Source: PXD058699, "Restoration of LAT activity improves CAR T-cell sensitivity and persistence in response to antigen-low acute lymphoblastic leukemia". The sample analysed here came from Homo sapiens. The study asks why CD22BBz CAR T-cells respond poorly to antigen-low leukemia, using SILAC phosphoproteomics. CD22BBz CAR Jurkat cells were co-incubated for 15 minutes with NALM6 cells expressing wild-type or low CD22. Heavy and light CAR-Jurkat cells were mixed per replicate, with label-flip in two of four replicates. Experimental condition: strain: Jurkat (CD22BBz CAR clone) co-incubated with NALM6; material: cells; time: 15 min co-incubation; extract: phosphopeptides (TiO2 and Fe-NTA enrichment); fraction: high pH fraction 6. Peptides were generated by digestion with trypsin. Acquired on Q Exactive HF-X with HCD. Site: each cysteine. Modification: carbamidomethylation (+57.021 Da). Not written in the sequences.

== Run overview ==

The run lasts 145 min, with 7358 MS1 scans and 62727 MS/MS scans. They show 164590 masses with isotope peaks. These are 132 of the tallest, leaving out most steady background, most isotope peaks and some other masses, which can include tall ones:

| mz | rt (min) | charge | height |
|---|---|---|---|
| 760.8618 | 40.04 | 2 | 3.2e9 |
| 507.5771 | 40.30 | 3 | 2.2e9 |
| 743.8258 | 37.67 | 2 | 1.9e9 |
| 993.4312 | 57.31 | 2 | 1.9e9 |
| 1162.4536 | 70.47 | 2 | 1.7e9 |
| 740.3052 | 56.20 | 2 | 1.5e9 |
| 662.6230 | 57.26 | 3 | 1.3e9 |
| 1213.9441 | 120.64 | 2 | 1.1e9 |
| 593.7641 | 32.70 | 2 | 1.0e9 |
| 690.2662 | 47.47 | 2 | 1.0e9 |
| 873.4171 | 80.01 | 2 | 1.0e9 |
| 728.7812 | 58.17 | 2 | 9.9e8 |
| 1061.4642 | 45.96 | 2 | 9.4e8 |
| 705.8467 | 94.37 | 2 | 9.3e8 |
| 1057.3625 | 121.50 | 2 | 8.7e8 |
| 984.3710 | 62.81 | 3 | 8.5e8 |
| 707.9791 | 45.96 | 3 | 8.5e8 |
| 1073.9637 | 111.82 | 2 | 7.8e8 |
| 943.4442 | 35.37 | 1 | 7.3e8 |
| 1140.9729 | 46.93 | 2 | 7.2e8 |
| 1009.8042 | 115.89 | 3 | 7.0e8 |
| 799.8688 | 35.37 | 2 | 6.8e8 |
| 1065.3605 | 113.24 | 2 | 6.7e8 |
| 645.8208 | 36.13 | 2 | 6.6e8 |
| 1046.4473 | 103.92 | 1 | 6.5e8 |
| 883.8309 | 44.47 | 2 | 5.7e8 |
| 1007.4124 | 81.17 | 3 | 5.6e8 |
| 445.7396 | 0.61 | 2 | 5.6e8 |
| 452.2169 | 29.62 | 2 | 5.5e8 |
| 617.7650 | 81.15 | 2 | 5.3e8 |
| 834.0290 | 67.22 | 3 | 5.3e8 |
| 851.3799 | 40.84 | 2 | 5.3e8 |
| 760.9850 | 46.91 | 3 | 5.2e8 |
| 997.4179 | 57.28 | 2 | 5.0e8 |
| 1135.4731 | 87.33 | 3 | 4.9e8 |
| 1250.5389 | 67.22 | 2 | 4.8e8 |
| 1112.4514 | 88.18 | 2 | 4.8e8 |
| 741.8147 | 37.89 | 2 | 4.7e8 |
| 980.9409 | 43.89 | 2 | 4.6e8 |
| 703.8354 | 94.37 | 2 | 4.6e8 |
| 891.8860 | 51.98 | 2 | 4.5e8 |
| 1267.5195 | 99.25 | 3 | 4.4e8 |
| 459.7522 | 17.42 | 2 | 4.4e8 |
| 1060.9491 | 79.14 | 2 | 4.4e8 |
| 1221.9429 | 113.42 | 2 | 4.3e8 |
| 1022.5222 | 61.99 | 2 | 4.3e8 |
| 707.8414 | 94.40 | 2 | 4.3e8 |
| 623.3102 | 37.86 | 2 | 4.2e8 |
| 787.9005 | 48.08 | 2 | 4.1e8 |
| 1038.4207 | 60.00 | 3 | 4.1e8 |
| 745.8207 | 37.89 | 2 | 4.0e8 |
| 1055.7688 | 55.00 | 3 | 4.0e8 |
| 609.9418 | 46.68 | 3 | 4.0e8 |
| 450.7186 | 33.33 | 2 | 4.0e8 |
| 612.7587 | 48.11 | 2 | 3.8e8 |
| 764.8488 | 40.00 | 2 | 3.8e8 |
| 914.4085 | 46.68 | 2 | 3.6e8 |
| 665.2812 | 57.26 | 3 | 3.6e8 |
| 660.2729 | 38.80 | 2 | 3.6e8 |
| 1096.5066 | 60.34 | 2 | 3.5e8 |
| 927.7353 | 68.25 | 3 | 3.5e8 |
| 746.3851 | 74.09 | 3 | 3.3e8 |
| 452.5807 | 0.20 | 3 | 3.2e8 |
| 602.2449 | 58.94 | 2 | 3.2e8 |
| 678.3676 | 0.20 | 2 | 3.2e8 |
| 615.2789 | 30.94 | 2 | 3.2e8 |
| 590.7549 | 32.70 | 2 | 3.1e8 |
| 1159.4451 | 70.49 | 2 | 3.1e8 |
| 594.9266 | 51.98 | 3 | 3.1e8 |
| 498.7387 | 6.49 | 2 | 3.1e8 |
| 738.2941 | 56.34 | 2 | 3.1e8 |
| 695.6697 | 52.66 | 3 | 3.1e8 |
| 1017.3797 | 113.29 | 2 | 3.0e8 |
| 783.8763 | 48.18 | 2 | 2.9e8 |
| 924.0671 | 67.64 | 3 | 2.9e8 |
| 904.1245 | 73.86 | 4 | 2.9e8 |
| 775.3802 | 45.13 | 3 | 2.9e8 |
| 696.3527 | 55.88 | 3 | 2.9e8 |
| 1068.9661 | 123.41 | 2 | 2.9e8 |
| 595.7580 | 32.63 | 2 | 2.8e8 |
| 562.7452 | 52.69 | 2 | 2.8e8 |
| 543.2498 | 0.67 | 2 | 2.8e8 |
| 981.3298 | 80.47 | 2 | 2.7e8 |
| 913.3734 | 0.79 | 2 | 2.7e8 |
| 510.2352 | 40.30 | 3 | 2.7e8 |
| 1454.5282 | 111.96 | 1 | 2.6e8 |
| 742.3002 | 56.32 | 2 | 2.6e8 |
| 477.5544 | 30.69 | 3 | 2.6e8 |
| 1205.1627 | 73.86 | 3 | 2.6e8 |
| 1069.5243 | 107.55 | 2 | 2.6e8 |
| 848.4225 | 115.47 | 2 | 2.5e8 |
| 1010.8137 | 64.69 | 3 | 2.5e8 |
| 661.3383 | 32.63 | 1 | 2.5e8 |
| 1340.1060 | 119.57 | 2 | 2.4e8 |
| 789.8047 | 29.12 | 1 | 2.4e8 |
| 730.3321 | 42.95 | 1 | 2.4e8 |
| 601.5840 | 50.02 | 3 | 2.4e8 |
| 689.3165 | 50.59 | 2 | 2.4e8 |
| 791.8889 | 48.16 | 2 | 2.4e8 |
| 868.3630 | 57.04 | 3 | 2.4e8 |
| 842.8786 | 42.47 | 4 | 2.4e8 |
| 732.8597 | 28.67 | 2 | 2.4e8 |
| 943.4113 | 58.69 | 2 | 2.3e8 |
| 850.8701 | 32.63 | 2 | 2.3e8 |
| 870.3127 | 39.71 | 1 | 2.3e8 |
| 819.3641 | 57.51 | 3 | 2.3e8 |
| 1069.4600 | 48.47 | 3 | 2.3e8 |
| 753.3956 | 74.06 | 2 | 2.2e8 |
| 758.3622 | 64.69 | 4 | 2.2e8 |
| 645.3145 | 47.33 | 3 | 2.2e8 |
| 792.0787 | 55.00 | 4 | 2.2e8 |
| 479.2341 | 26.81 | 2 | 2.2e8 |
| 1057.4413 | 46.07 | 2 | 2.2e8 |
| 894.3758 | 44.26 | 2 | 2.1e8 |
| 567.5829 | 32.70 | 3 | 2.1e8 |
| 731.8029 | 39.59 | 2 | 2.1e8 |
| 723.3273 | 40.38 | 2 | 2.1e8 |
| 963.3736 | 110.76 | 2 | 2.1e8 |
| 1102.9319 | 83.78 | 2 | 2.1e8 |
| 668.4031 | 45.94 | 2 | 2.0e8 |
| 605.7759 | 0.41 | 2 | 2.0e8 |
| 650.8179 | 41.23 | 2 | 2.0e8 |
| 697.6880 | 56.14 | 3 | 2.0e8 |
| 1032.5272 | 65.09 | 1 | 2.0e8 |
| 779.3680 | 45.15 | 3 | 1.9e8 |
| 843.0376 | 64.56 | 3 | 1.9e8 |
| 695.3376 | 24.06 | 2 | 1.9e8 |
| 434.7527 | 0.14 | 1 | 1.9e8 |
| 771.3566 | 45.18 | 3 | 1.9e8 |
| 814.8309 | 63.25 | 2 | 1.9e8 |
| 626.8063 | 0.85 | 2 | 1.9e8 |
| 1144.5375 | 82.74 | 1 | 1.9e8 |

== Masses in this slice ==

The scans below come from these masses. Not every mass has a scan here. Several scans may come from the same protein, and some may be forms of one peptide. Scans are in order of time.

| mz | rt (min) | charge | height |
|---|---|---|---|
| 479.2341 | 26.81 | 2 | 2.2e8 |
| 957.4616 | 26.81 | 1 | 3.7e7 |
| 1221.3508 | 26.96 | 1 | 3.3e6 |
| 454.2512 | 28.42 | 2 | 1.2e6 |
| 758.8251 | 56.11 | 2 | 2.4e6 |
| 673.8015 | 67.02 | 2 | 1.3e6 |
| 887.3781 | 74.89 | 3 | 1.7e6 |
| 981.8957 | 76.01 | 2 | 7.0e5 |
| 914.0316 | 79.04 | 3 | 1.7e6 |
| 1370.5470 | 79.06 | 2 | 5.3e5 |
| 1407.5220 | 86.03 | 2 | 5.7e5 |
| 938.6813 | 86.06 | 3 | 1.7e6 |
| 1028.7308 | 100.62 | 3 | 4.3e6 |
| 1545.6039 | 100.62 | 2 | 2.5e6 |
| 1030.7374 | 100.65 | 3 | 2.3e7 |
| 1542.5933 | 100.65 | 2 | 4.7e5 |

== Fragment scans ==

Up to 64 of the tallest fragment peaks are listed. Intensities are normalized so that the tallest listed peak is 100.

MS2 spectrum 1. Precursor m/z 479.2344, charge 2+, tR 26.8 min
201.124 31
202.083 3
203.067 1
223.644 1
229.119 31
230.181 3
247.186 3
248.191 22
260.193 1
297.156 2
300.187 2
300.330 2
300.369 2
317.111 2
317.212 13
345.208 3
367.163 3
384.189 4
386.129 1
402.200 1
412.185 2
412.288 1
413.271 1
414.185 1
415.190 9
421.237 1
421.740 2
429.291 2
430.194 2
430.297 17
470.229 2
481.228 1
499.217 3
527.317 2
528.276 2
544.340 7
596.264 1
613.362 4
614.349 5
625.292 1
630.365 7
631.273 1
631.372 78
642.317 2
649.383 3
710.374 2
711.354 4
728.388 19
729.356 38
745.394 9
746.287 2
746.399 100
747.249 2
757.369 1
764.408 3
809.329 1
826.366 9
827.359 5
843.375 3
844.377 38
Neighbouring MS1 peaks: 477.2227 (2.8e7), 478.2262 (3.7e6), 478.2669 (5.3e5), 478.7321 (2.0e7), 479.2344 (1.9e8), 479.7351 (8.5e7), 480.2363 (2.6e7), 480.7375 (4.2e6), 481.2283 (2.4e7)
Ranking:
1. IDSNIS(ph)PK(+4) 99%
Source protein: ESF1 homolog (ESF1, Q9H501)
Fragment matches:
ion	m/z
y2+ +PK(+4)	248.191
y3+ +S(ph)	415.190
y4+ +I	528.276
y5+ +N	642.317
y6+ +S	729.356
y7+ +D	844.377
b2+ +ID	229.119
b4+ +SN	430.194
y2-H2O+	230.181
y3-H3PO4+	317.212
y4-H3PO4+	430.297
y5-H3PO4+	544.340
y5-NH3+	625.292
y6-H3PO4+	631.372
y7-H3PO4+	746.399
y7-H2O+	826.366
b4-H2O+	412.185
a2+	201.124
a4+	402.200
precursor-H2O++	470.229
internal SN	202.083
internal DS	203.067
internal DSN	317.111

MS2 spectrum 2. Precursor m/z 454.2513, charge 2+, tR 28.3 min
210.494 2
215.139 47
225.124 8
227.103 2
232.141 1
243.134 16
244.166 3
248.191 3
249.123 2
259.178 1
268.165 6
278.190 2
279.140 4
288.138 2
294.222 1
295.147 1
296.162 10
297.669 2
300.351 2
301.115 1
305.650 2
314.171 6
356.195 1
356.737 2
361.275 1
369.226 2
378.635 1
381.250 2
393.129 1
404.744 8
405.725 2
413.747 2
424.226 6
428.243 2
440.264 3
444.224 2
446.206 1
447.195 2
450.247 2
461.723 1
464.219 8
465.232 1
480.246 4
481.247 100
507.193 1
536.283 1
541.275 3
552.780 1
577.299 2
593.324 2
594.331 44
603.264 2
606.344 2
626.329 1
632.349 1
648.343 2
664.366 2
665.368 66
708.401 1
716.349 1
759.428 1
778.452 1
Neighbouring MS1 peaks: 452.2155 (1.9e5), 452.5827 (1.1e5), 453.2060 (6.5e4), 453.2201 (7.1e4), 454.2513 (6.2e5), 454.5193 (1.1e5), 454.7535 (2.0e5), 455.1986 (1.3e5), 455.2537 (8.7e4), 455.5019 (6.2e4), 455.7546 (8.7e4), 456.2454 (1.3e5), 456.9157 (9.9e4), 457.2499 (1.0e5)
Ranking:
1. ELALGQDR(+6) 99%
Source protein: D-dopachrome decarboxylase (DDT, P30046) (or a close relative)
Fragment matches:
ion	m/z
y3+ +QDR(+6)	424.226
y4+ +G	481.247
y5+ +L	594.331
y5++	297.669
y6+ +A	665.368
y7+ +L	778.452
b2+ +EL	243.134
b3+ +A	314.171
y2-NH3+	279.140
y4-NH3+	464.219
y5-NH3+	577.299
y6-NH3+	648.343
b2-H2O+	225.124
a2+	215.139
internal GQD	301.115

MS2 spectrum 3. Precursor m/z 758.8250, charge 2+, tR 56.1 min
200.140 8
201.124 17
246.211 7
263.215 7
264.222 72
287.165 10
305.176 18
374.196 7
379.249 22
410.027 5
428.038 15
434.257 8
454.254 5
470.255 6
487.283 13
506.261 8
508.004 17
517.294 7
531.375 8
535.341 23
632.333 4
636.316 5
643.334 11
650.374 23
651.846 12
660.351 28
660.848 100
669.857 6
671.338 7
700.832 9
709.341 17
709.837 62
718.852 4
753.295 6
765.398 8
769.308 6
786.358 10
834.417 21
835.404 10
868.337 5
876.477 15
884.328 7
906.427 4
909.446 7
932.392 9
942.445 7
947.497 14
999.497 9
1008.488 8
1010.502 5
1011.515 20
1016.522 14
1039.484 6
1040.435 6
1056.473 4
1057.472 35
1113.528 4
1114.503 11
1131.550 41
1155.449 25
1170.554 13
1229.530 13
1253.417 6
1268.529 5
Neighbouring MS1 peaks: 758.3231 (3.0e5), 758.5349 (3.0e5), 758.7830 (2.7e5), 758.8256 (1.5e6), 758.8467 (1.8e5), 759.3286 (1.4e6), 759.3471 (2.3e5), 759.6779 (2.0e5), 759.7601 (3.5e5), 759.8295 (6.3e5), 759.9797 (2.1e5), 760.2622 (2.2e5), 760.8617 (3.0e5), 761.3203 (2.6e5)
Ranking:
1. GK(+4)DS(ph)LS(ph)DDGVDLK(+4) 99%
Source protein: Tyrosine-protein kinase Lyn (LYN, P07948)
Fragment matches:
ion	m/z
y2+ +LK(+4)	264.222
y3+ +D	379.249
y5+ +GV	535.341
y7+ +DD	765.398
y8+ +S(ph)	932.392
b3+ +GK(+4)D	305.176
y2-H2O+	246.211
y8-H3PO4+	834.417
y9-H3PO4+	947.497
y10-H3PO4+	1114.503
y11-H3PO4+	1229.530
b3-H2O+	287.165
b4-H3PO4+	374.196
b5-H3PO4+	487.283
b7-H3PO4+	769.308
b8-H3PO4+	884.328
b11-H3PO4+	1155.449
b12-H3PO4+	1268.529
precursor-H3PO4++	709.837

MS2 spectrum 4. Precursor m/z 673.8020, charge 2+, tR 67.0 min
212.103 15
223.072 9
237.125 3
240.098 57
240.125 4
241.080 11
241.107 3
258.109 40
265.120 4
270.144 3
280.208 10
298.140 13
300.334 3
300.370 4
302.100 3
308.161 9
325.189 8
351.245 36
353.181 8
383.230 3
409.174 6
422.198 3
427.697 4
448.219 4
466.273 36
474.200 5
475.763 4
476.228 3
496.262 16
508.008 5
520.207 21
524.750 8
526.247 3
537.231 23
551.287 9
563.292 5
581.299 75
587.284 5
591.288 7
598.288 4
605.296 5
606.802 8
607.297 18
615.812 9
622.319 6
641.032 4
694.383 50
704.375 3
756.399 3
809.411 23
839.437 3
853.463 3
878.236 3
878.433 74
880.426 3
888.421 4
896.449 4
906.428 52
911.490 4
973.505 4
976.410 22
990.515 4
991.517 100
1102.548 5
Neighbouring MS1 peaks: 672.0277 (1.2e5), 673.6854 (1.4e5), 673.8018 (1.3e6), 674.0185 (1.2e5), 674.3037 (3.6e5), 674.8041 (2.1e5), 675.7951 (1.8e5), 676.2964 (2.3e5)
Ranking:
1. EQIS(ph)DIDDAVR(+6) 99%
Source protein: Activated RNA polymerase II transcriptional coactivator p15 (SUB1, P53999)
Fragment matches:
ion	m/z
y2+ +VR(+6)	280.208
y3+ +A	351.245
y4+ +D	466.273
y5+ +D	581.299
y6+ +I	694.383
y7+ +D	809.411
y8+ +S(ph)	976.410
b2+ +EQ	258.109
y5-H2O+	563.292
y8-H3PO4+	878.433
y9-H3PO4+	991.517
y9-H3PO4++	496.262
b2-H2O+	240.098
b2-NH3+	241.080
b3-H2O+	353.181
internal DDA	302.100

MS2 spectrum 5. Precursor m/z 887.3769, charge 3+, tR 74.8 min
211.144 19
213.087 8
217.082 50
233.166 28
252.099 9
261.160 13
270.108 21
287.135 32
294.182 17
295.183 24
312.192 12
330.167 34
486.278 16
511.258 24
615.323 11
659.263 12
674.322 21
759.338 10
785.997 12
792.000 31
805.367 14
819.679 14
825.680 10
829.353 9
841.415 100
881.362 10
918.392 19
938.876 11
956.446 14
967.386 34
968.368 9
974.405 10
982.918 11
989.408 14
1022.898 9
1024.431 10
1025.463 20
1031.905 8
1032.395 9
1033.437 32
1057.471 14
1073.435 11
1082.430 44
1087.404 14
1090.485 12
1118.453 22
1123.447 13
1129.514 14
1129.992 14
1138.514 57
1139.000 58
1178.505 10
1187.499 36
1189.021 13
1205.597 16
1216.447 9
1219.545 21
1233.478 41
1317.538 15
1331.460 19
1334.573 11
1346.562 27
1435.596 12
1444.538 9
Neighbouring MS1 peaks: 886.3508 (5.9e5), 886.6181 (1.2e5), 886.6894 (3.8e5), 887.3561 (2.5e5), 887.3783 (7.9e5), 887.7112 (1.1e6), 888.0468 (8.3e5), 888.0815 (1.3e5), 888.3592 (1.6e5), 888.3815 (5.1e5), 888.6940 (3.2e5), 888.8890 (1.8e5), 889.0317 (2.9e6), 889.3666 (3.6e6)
Ranking:
1. GQTPLTEGSEDLDGHS(ph)DPEESFAR(+6) 99%
Source protein: Reticulophagy regulator 3 (RETREG3, Q86VR2)
Fragment matches:
ion	m/z
y4+	486.278
y5+ +E	615.323
y7+ +PE	841.415
y8+ +D	956.446
y9+ +S(ph)	1123.447
y11+ +GH	1317.538
y11++	659.263
y16++	938.876
y17++ +G	967.386
y18++ +E	1031.905
y19++ +T	1082.430
y21++ +PL	1187.499
y21+++	792.000
y22+++ +T	825.680
b3+ +GQT	287.135
y9-H3PO4+	1025.463
y11-H3PO4+	1219.545
y12-H3PO4+	1334.573
y17-H3PO4++	918.392
y18-H3PO4++	982.918
y18-H2O++	1022.898
y19-H3PO4++	1033.437
y19-H2O++	1073.435
y21-H3PO4++	1138.514
y21-H2O++	1178.505
y22-H3PO4++	1189.021
b3-NH3+	270.108
b19-H3PO4++	974.405
internal PL	211.144
internal DP	213.087
internal SE	217.082
internal TPL-H2O	294.182
internal TPL	312.192

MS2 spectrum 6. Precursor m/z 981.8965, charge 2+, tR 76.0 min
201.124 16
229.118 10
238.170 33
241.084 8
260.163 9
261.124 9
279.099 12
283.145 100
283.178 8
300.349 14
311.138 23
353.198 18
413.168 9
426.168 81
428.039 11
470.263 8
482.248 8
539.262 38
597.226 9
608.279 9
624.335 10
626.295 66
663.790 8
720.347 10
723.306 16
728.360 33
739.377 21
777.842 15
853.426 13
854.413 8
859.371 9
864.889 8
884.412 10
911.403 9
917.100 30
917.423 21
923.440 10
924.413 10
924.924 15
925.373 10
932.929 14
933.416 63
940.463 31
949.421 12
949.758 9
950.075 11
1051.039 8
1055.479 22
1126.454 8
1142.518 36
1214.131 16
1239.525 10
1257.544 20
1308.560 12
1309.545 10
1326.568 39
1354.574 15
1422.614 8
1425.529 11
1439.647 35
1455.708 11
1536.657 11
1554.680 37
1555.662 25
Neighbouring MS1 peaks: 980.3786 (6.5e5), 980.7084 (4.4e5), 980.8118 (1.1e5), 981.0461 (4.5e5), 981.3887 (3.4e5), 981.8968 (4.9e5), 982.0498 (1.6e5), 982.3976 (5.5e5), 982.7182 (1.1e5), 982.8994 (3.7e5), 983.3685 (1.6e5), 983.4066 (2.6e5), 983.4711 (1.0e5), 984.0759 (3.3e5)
Ranking:
1. FYDLS(ph)DSDSNLSGEDSK(+4) 99%
Source protein: ESF1 homolog (ESF1, Q9H501)
Fragment matches:
ion	m/z
y2+ +SK(+4)	238.170
y3+ +D	353.198
y4+ +E	482.248
y5+ +G	539.262
y6+ +S	626.295
y7+ +L	739.377
y8+ +N	853.426
y9+ +S	940.463
y10+ +D	1055.479
y11+ +S	1142.518
y12+ +D	1257.544
b2+ +FY	311.138
b3+ +D	426.168
y9-NH3+	923.440
y13-H3PO4++	663.790
y14-H3PO4+	1439.647
y15-H3PO4+	1554.680
y15-H3PO4++	777.842
y16-H3PO4++	859.371
b5-H3PO4+	608.279
b6-H3PO4+	723.306
b8-H3PO4+	925.373
b10-H3PO4+	1126.454
b11-H3PO4+	1239.525
b12-H3PO4+	1326.568
a2+	283.145
internal LS	201.124
internal DL	229.118
internal YD	279.099

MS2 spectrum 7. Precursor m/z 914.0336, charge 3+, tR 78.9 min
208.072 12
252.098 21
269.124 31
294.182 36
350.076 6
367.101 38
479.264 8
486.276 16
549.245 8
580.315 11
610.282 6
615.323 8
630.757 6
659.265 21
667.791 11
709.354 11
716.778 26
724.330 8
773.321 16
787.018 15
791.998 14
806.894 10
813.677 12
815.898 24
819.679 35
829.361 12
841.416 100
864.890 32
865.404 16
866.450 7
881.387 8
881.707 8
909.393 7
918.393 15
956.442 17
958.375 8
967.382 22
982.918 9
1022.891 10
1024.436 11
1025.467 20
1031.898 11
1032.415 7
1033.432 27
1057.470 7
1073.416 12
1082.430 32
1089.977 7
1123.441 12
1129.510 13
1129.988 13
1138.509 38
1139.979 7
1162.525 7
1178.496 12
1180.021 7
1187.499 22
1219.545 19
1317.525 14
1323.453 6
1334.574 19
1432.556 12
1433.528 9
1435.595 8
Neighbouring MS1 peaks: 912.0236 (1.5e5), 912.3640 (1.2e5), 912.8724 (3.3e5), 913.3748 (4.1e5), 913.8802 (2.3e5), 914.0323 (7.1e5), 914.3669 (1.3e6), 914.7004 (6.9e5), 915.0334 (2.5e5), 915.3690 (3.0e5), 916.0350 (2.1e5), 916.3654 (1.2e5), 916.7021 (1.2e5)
Relative to scan 5, the neutral mass is about 79.97 Da heavier. The peaks in common include that scan's y9+, y11+, y11++, y17++, y18++, y19++, y21++ and y21+++. Moved by the same mass: scan 5's b3+ to 367.101.
Ranking:
1. GQT(ph)PLTEGSEDLDGHS(ph)DPEESFAR(+6) 99%
Source protein: Reticulophagy regulator 3 (RETREG3, Q86VR2)
Fragment matches:
ion	m/z
y4+	486.276
y5+ +E	615.323
y7+ +PE	841.416
y8+ +D	956.442
y9+ +S(ph)	1123.441
y10++ +H	630.757
y11+ +G	1317.525
y11++	659.265
y12+ +D	1432.556
y12++	716.778
y13++ +L	773.321
y17++	967.382
y18++ +E	1031.898
y19++ +T	1082.430
y21++ +PL	1187.499
y21+++	791.998
b3+ +GQT(ph)	367.101
y9-H3PO4+	1025.467
y10-H3PO4+	1162.525
y11-H3PO4+	1219.545
y11-H3PO4++	610.282
y12-H3PO4+	1334.574
y12-H3PO4++	667.791
y13-H3PO4++	724.330
y17-H3PO4++	918.393
y17-H2O++	958.375
y18-H3PO4++	982.918
y18-H2O++	1022.891
y19-H3PO4++	1033.432
y19-H2O++	1073.416
y20-H3PO4++	1089.977
y21-H3PO4++	1138.509
y21-H2O++	1178.496
b3-H3PO4+	269.124
b3-NH3+	350.076
b5-H3PO4+	479.264
b6-H3PO4+	580.315
b7-H3PO4+	709.354

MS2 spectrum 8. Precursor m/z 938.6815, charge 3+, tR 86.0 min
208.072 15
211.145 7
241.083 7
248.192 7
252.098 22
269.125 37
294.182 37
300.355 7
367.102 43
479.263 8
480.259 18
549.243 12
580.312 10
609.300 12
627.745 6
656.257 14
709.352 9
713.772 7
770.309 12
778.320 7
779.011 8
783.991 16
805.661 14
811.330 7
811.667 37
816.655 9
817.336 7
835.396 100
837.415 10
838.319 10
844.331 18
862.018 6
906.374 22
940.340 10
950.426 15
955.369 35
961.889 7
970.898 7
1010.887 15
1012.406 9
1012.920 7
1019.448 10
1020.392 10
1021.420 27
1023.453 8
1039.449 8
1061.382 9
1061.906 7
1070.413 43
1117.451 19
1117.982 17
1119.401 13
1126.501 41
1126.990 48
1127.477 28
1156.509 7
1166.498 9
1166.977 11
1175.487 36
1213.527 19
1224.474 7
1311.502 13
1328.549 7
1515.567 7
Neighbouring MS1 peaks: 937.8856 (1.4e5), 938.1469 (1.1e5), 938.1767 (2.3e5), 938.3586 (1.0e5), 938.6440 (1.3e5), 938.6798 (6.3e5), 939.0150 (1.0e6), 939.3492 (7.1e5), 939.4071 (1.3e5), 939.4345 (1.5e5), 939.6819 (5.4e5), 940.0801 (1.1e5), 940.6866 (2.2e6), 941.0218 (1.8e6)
Relative to scan 7, the neutral mass is about 73.94 Da heavier. Shared peaks include scan 7's b3+. Shifted by that mass, divided by the ion's charge: scan 7's y19++ to 1119.401, y21++ to 1224.474.
Ranking:
1. GQT(ph)PLTEGS(ph)EDLDGHS(ph)DPEESFAR 99%
Source protein: Reticulophagy regulator 3 (RETREG3, Q86VR2)
Fragment matches:
ion	m/z
y4+	480.259
y5+ +E	609.300
y7+ +PE	835.396
y8+ +D	950.426
y10++ +HS(ph)	627.745
y11+ +G	1311.502
y11++	656.257
y12++ +D	713.772
y13++ +L	770.309
y19++	1119.401
y21++ +PL	1224.474
b3+ +GQT(ph)	367.102
y9-H3PO4+	1019.448
y10-H3PO4+	1156.509
y11-H3PO4+	1213.527
y12-H3PO4+	1328.549
y17-H3PO4++	955.369
y19-H3PO4++	1070.413
y21-H3PO4++	1175.487
b3-H3PO4+	269.125
b5-H3PO4+	479.263
b6-H3PO4+	580.312
b7-H3PO4+	709.352
internal PL	211.145

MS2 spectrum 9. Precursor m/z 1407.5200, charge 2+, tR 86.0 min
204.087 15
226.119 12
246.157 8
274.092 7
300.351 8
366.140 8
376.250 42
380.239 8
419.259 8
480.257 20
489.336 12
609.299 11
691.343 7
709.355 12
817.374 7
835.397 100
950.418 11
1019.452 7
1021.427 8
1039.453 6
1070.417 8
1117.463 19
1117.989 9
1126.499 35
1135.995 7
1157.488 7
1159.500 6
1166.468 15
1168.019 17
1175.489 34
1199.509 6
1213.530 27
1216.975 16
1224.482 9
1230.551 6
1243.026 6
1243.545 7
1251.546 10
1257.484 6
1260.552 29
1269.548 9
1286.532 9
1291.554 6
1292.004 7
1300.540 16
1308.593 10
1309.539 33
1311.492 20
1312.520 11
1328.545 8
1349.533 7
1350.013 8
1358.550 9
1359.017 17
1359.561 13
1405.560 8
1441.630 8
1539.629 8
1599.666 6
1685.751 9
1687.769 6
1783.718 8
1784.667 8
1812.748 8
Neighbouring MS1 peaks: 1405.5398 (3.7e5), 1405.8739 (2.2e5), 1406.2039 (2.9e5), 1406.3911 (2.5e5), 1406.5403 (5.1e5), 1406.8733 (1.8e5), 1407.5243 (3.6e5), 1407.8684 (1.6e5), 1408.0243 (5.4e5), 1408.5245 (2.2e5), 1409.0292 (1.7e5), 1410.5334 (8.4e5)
Same neutral mass as scan 8, in a different charge state and at about the same time. Shared peaks include scan 8's y4+, y5+, y7+, y8+, y11+ and y21++.
Ranking:
1. GQT(ph)PLTEGS(ph)EDLDGHS(ph)DPEESFAR 90%
2. GQT(ph)PLT(ph)EGSEDLDGHS(ph)DPEESFAR 5%
The doubt is over which residue is modified.
Source protein: Reticulophagy regulator 3 (RETREG3, Q86VR2)
Fragment matches for the first candidate:
ion	m/z
y2+ +AR	246.157
y4+ +SF	480.257
y5+ +E	609.299
y7+ +PE	835.397
y8+ +D	950.418
y11+ +GHS(ph)	1311.492
y13+ +LD	1539.629
y21++	1224.482
y7-H2O+	817.374
y9-H3PO4+	1019.452
y11-H3PO4+	1213.530
y12-H3PO4+	1328.545
y13-H3PO4+	1441.630
y19-H3PO4++	1070.417
y21-H3PO4++	1175.489
b7-H3PO4+	709.355
b13-H3PO4+	1405.560
precursor-H3PO4++	1358.550

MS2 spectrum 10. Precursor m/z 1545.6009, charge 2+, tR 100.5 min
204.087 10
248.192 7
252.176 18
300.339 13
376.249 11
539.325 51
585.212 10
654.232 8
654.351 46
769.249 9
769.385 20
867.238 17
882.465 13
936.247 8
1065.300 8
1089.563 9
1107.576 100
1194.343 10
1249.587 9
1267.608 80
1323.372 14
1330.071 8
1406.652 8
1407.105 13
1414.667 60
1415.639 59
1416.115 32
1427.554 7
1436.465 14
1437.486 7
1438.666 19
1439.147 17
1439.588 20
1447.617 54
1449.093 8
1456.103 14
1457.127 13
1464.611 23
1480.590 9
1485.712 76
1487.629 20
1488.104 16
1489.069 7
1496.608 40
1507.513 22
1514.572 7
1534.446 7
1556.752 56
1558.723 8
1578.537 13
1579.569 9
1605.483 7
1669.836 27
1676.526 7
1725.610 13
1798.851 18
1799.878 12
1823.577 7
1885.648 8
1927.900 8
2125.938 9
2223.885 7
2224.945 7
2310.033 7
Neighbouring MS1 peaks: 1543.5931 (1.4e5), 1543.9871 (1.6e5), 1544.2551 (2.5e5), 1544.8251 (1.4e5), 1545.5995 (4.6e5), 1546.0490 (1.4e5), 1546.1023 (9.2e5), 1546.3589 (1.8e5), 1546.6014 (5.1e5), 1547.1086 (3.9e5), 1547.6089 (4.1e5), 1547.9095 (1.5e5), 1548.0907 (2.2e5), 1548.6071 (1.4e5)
Ranking:
1. AM(ox)DNHS(ph)DS(ph)EEELAAFCPQLDDSTVAR(+6) 99%
Source protein: Reticulophagy regulator 3 (RETREG3, Q86VR2)
Fragment matches:
ion	m/z
y2+ +AR(+6)	252.176
y5+ +STV	539.325
y6+ +D	654.351
y7+ +D	769.385
y8+ +L	882.465
y10+ +PQ	1107.576
y11+ +C	1267.608
y12+ +F	1414.667
y13+ +A	1485.712
y14+ +A	1556.752
y15+ +L	1669.836
y16+ +E	1798.851
y17+ +E	1927.900
b5+	585.212
b7+ +S(ph)D	867.238
b12+	1534.446
b13+ +A	1605.483
b14+ +A	1676.526
b15+ +F	1823.577
y10-H2O+	1089.563
y11-H2O+	1249.587
y23-H3PO4++	1330.071
y24-H2O++	1427.554
b6-H3PO4+	654.232
b7-H3PO4+	769.249
b8-H3PO4+	936.247
b9-H3PO4+	1065.300
b10-H3PO4+	1194.343
b11-H3PO4+	1323.372
b12-H3PO4+	1436.465
b13-H3PO4+	1507.513
b14-H3PO4+	1578.537
b15-H3PO4+	1725.610
b16-H3PO4+	1885.648
precursor-H3PO4++	1496.608

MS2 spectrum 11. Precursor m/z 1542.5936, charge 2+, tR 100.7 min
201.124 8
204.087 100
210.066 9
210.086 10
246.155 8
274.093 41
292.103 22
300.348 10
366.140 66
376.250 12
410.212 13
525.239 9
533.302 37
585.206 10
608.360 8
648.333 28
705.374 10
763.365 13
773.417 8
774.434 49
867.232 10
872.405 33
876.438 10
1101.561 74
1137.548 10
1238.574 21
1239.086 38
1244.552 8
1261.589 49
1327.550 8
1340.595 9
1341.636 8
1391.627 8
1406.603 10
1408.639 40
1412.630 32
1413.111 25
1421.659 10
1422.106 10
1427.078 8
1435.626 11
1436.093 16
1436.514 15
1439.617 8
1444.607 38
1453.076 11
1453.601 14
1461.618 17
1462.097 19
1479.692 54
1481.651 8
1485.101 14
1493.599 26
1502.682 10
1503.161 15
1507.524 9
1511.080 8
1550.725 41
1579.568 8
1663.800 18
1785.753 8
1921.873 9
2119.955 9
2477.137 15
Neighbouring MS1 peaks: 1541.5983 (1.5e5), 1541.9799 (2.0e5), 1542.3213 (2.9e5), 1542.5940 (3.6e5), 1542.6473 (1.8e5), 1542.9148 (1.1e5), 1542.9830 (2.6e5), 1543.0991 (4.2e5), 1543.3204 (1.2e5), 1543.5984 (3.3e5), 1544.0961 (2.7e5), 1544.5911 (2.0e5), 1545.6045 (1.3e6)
Relative to scan 10, the neutral mass is about 6.01 Da lighter. Recurring here: scan 10's b5+ and b7+. Moved by the same mass: that scan's y2+ to 246.155, y5+ to 533.302, y6+ to 648.333, y7+ to 763.365, y8+ to 876.438.
Ranking:
1. AM(ox)DNHS(ph)DS(ph)EEELAAFCPQLDDSTVAR 99%
Source protein: Reticulophagy regulator 3 (RETREG3, Q86VR2)
Fragment matches:
ion	m/z
y2+ +AR	246.155
y5+ +STV	533.302
y6+ +D	648.333
y7+ +D	763.365
y8+ +L	876.438
y10+ +PQ	1101.561
y11+ +C	1261.589
y12+ +F	1408.639
y13+ +A	1479.692
y14+ +A	1550.725
y15+ +L	1663.800
y17+ +EE	1921.873
b5+	585.206
b7+ +S(ph)D	867.232
y11-NH3+	1244.552
y12-NH3+	1391.627
y19-H3PO4+	2119.955
b13-H3PO4+	1507.524
precursor-H3PO4++	1493.599

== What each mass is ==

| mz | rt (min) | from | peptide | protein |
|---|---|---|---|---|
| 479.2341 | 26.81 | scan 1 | IDSNIS(ph)PK(+4) | ESF1 |
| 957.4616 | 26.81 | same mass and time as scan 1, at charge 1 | IDSNIS(ph)PK(+4) | ESF1 |
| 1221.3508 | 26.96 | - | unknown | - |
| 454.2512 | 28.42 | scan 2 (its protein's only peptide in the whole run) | ELALGQDR(+6) | DDT (or a close relative) (rests on one peptide) |
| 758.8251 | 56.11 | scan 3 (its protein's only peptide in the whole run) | GK(+4)DS(ph)LS(ph)DDGVDLK(+4) | LYN (rests on one peptide) |
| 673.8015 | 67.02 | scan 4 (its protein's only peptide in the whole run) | EQIS(ph)DIDDAVR(+6) | SUB1 (rests on one peptide) |
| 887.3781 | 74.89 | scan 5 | GQTPLTEGSEDLDGHS(ph)DPEESFAR(+6) | RETREG3 |
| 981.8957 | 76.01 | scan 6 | FYDLS(ph)DSDSNLSGEDSK(+4) | ESF1 |
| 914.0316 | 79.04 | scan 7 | GQT(ph)PLTEGSEDLDGHS(ph)DPEESFAR(+6) | RETREG3 |
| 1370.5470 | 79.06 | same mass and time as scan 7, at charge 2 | GQT(ph)PLTEGSEDLDGHS(ph)DPEESFAR(+6) | RETREG3 |
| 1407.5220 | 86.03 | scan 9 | GQT(ph)PLTEGS(ph)EDLDGHS(ph)DPEESFAR (site uncertain) | RETREG3 |
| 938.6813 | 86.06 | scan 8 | GQT(ph)PLTEGS(ph)EDLDGHS(ph)DPEESFAR | RETREG3 |
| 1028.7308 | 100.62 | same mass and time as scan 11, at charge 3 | AM(ox)DNHS(ph)DS(ph)EEELAAFCPQLDDSTVAR | RETREG3 |
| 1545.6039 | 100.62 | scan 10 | AM(ox)DNHS(ph)DS(ph)EEELAAFCPQLDDSTVAR(+6) | RETREG3 |
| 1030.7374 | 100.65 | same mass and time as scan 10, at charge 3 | AM(ox)DNHS(ph)DS(ph)EEELAAFCPQLDDSTVAR(+6) | RETREG3 |
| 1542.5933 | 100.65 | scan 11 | AM(ox)DNHS(ph)DS(ph)EEELAAFCPQLDDSTVAR | RETREG3 |

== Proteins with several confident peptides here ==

- Scans 1 and 6: 2 peptides of ESF1 homolog (ESF1, Q9H501). These scans cover residues 71-87 and 148-155 of its 851 residues.
- Scans 5, 7, 8, 9, 10 and 11: 2 peptides of Reticulophagy regulator 3 (RETREG3, Q86VR2). These scans cover residues 253-278 and 305-328 of its 466 residues.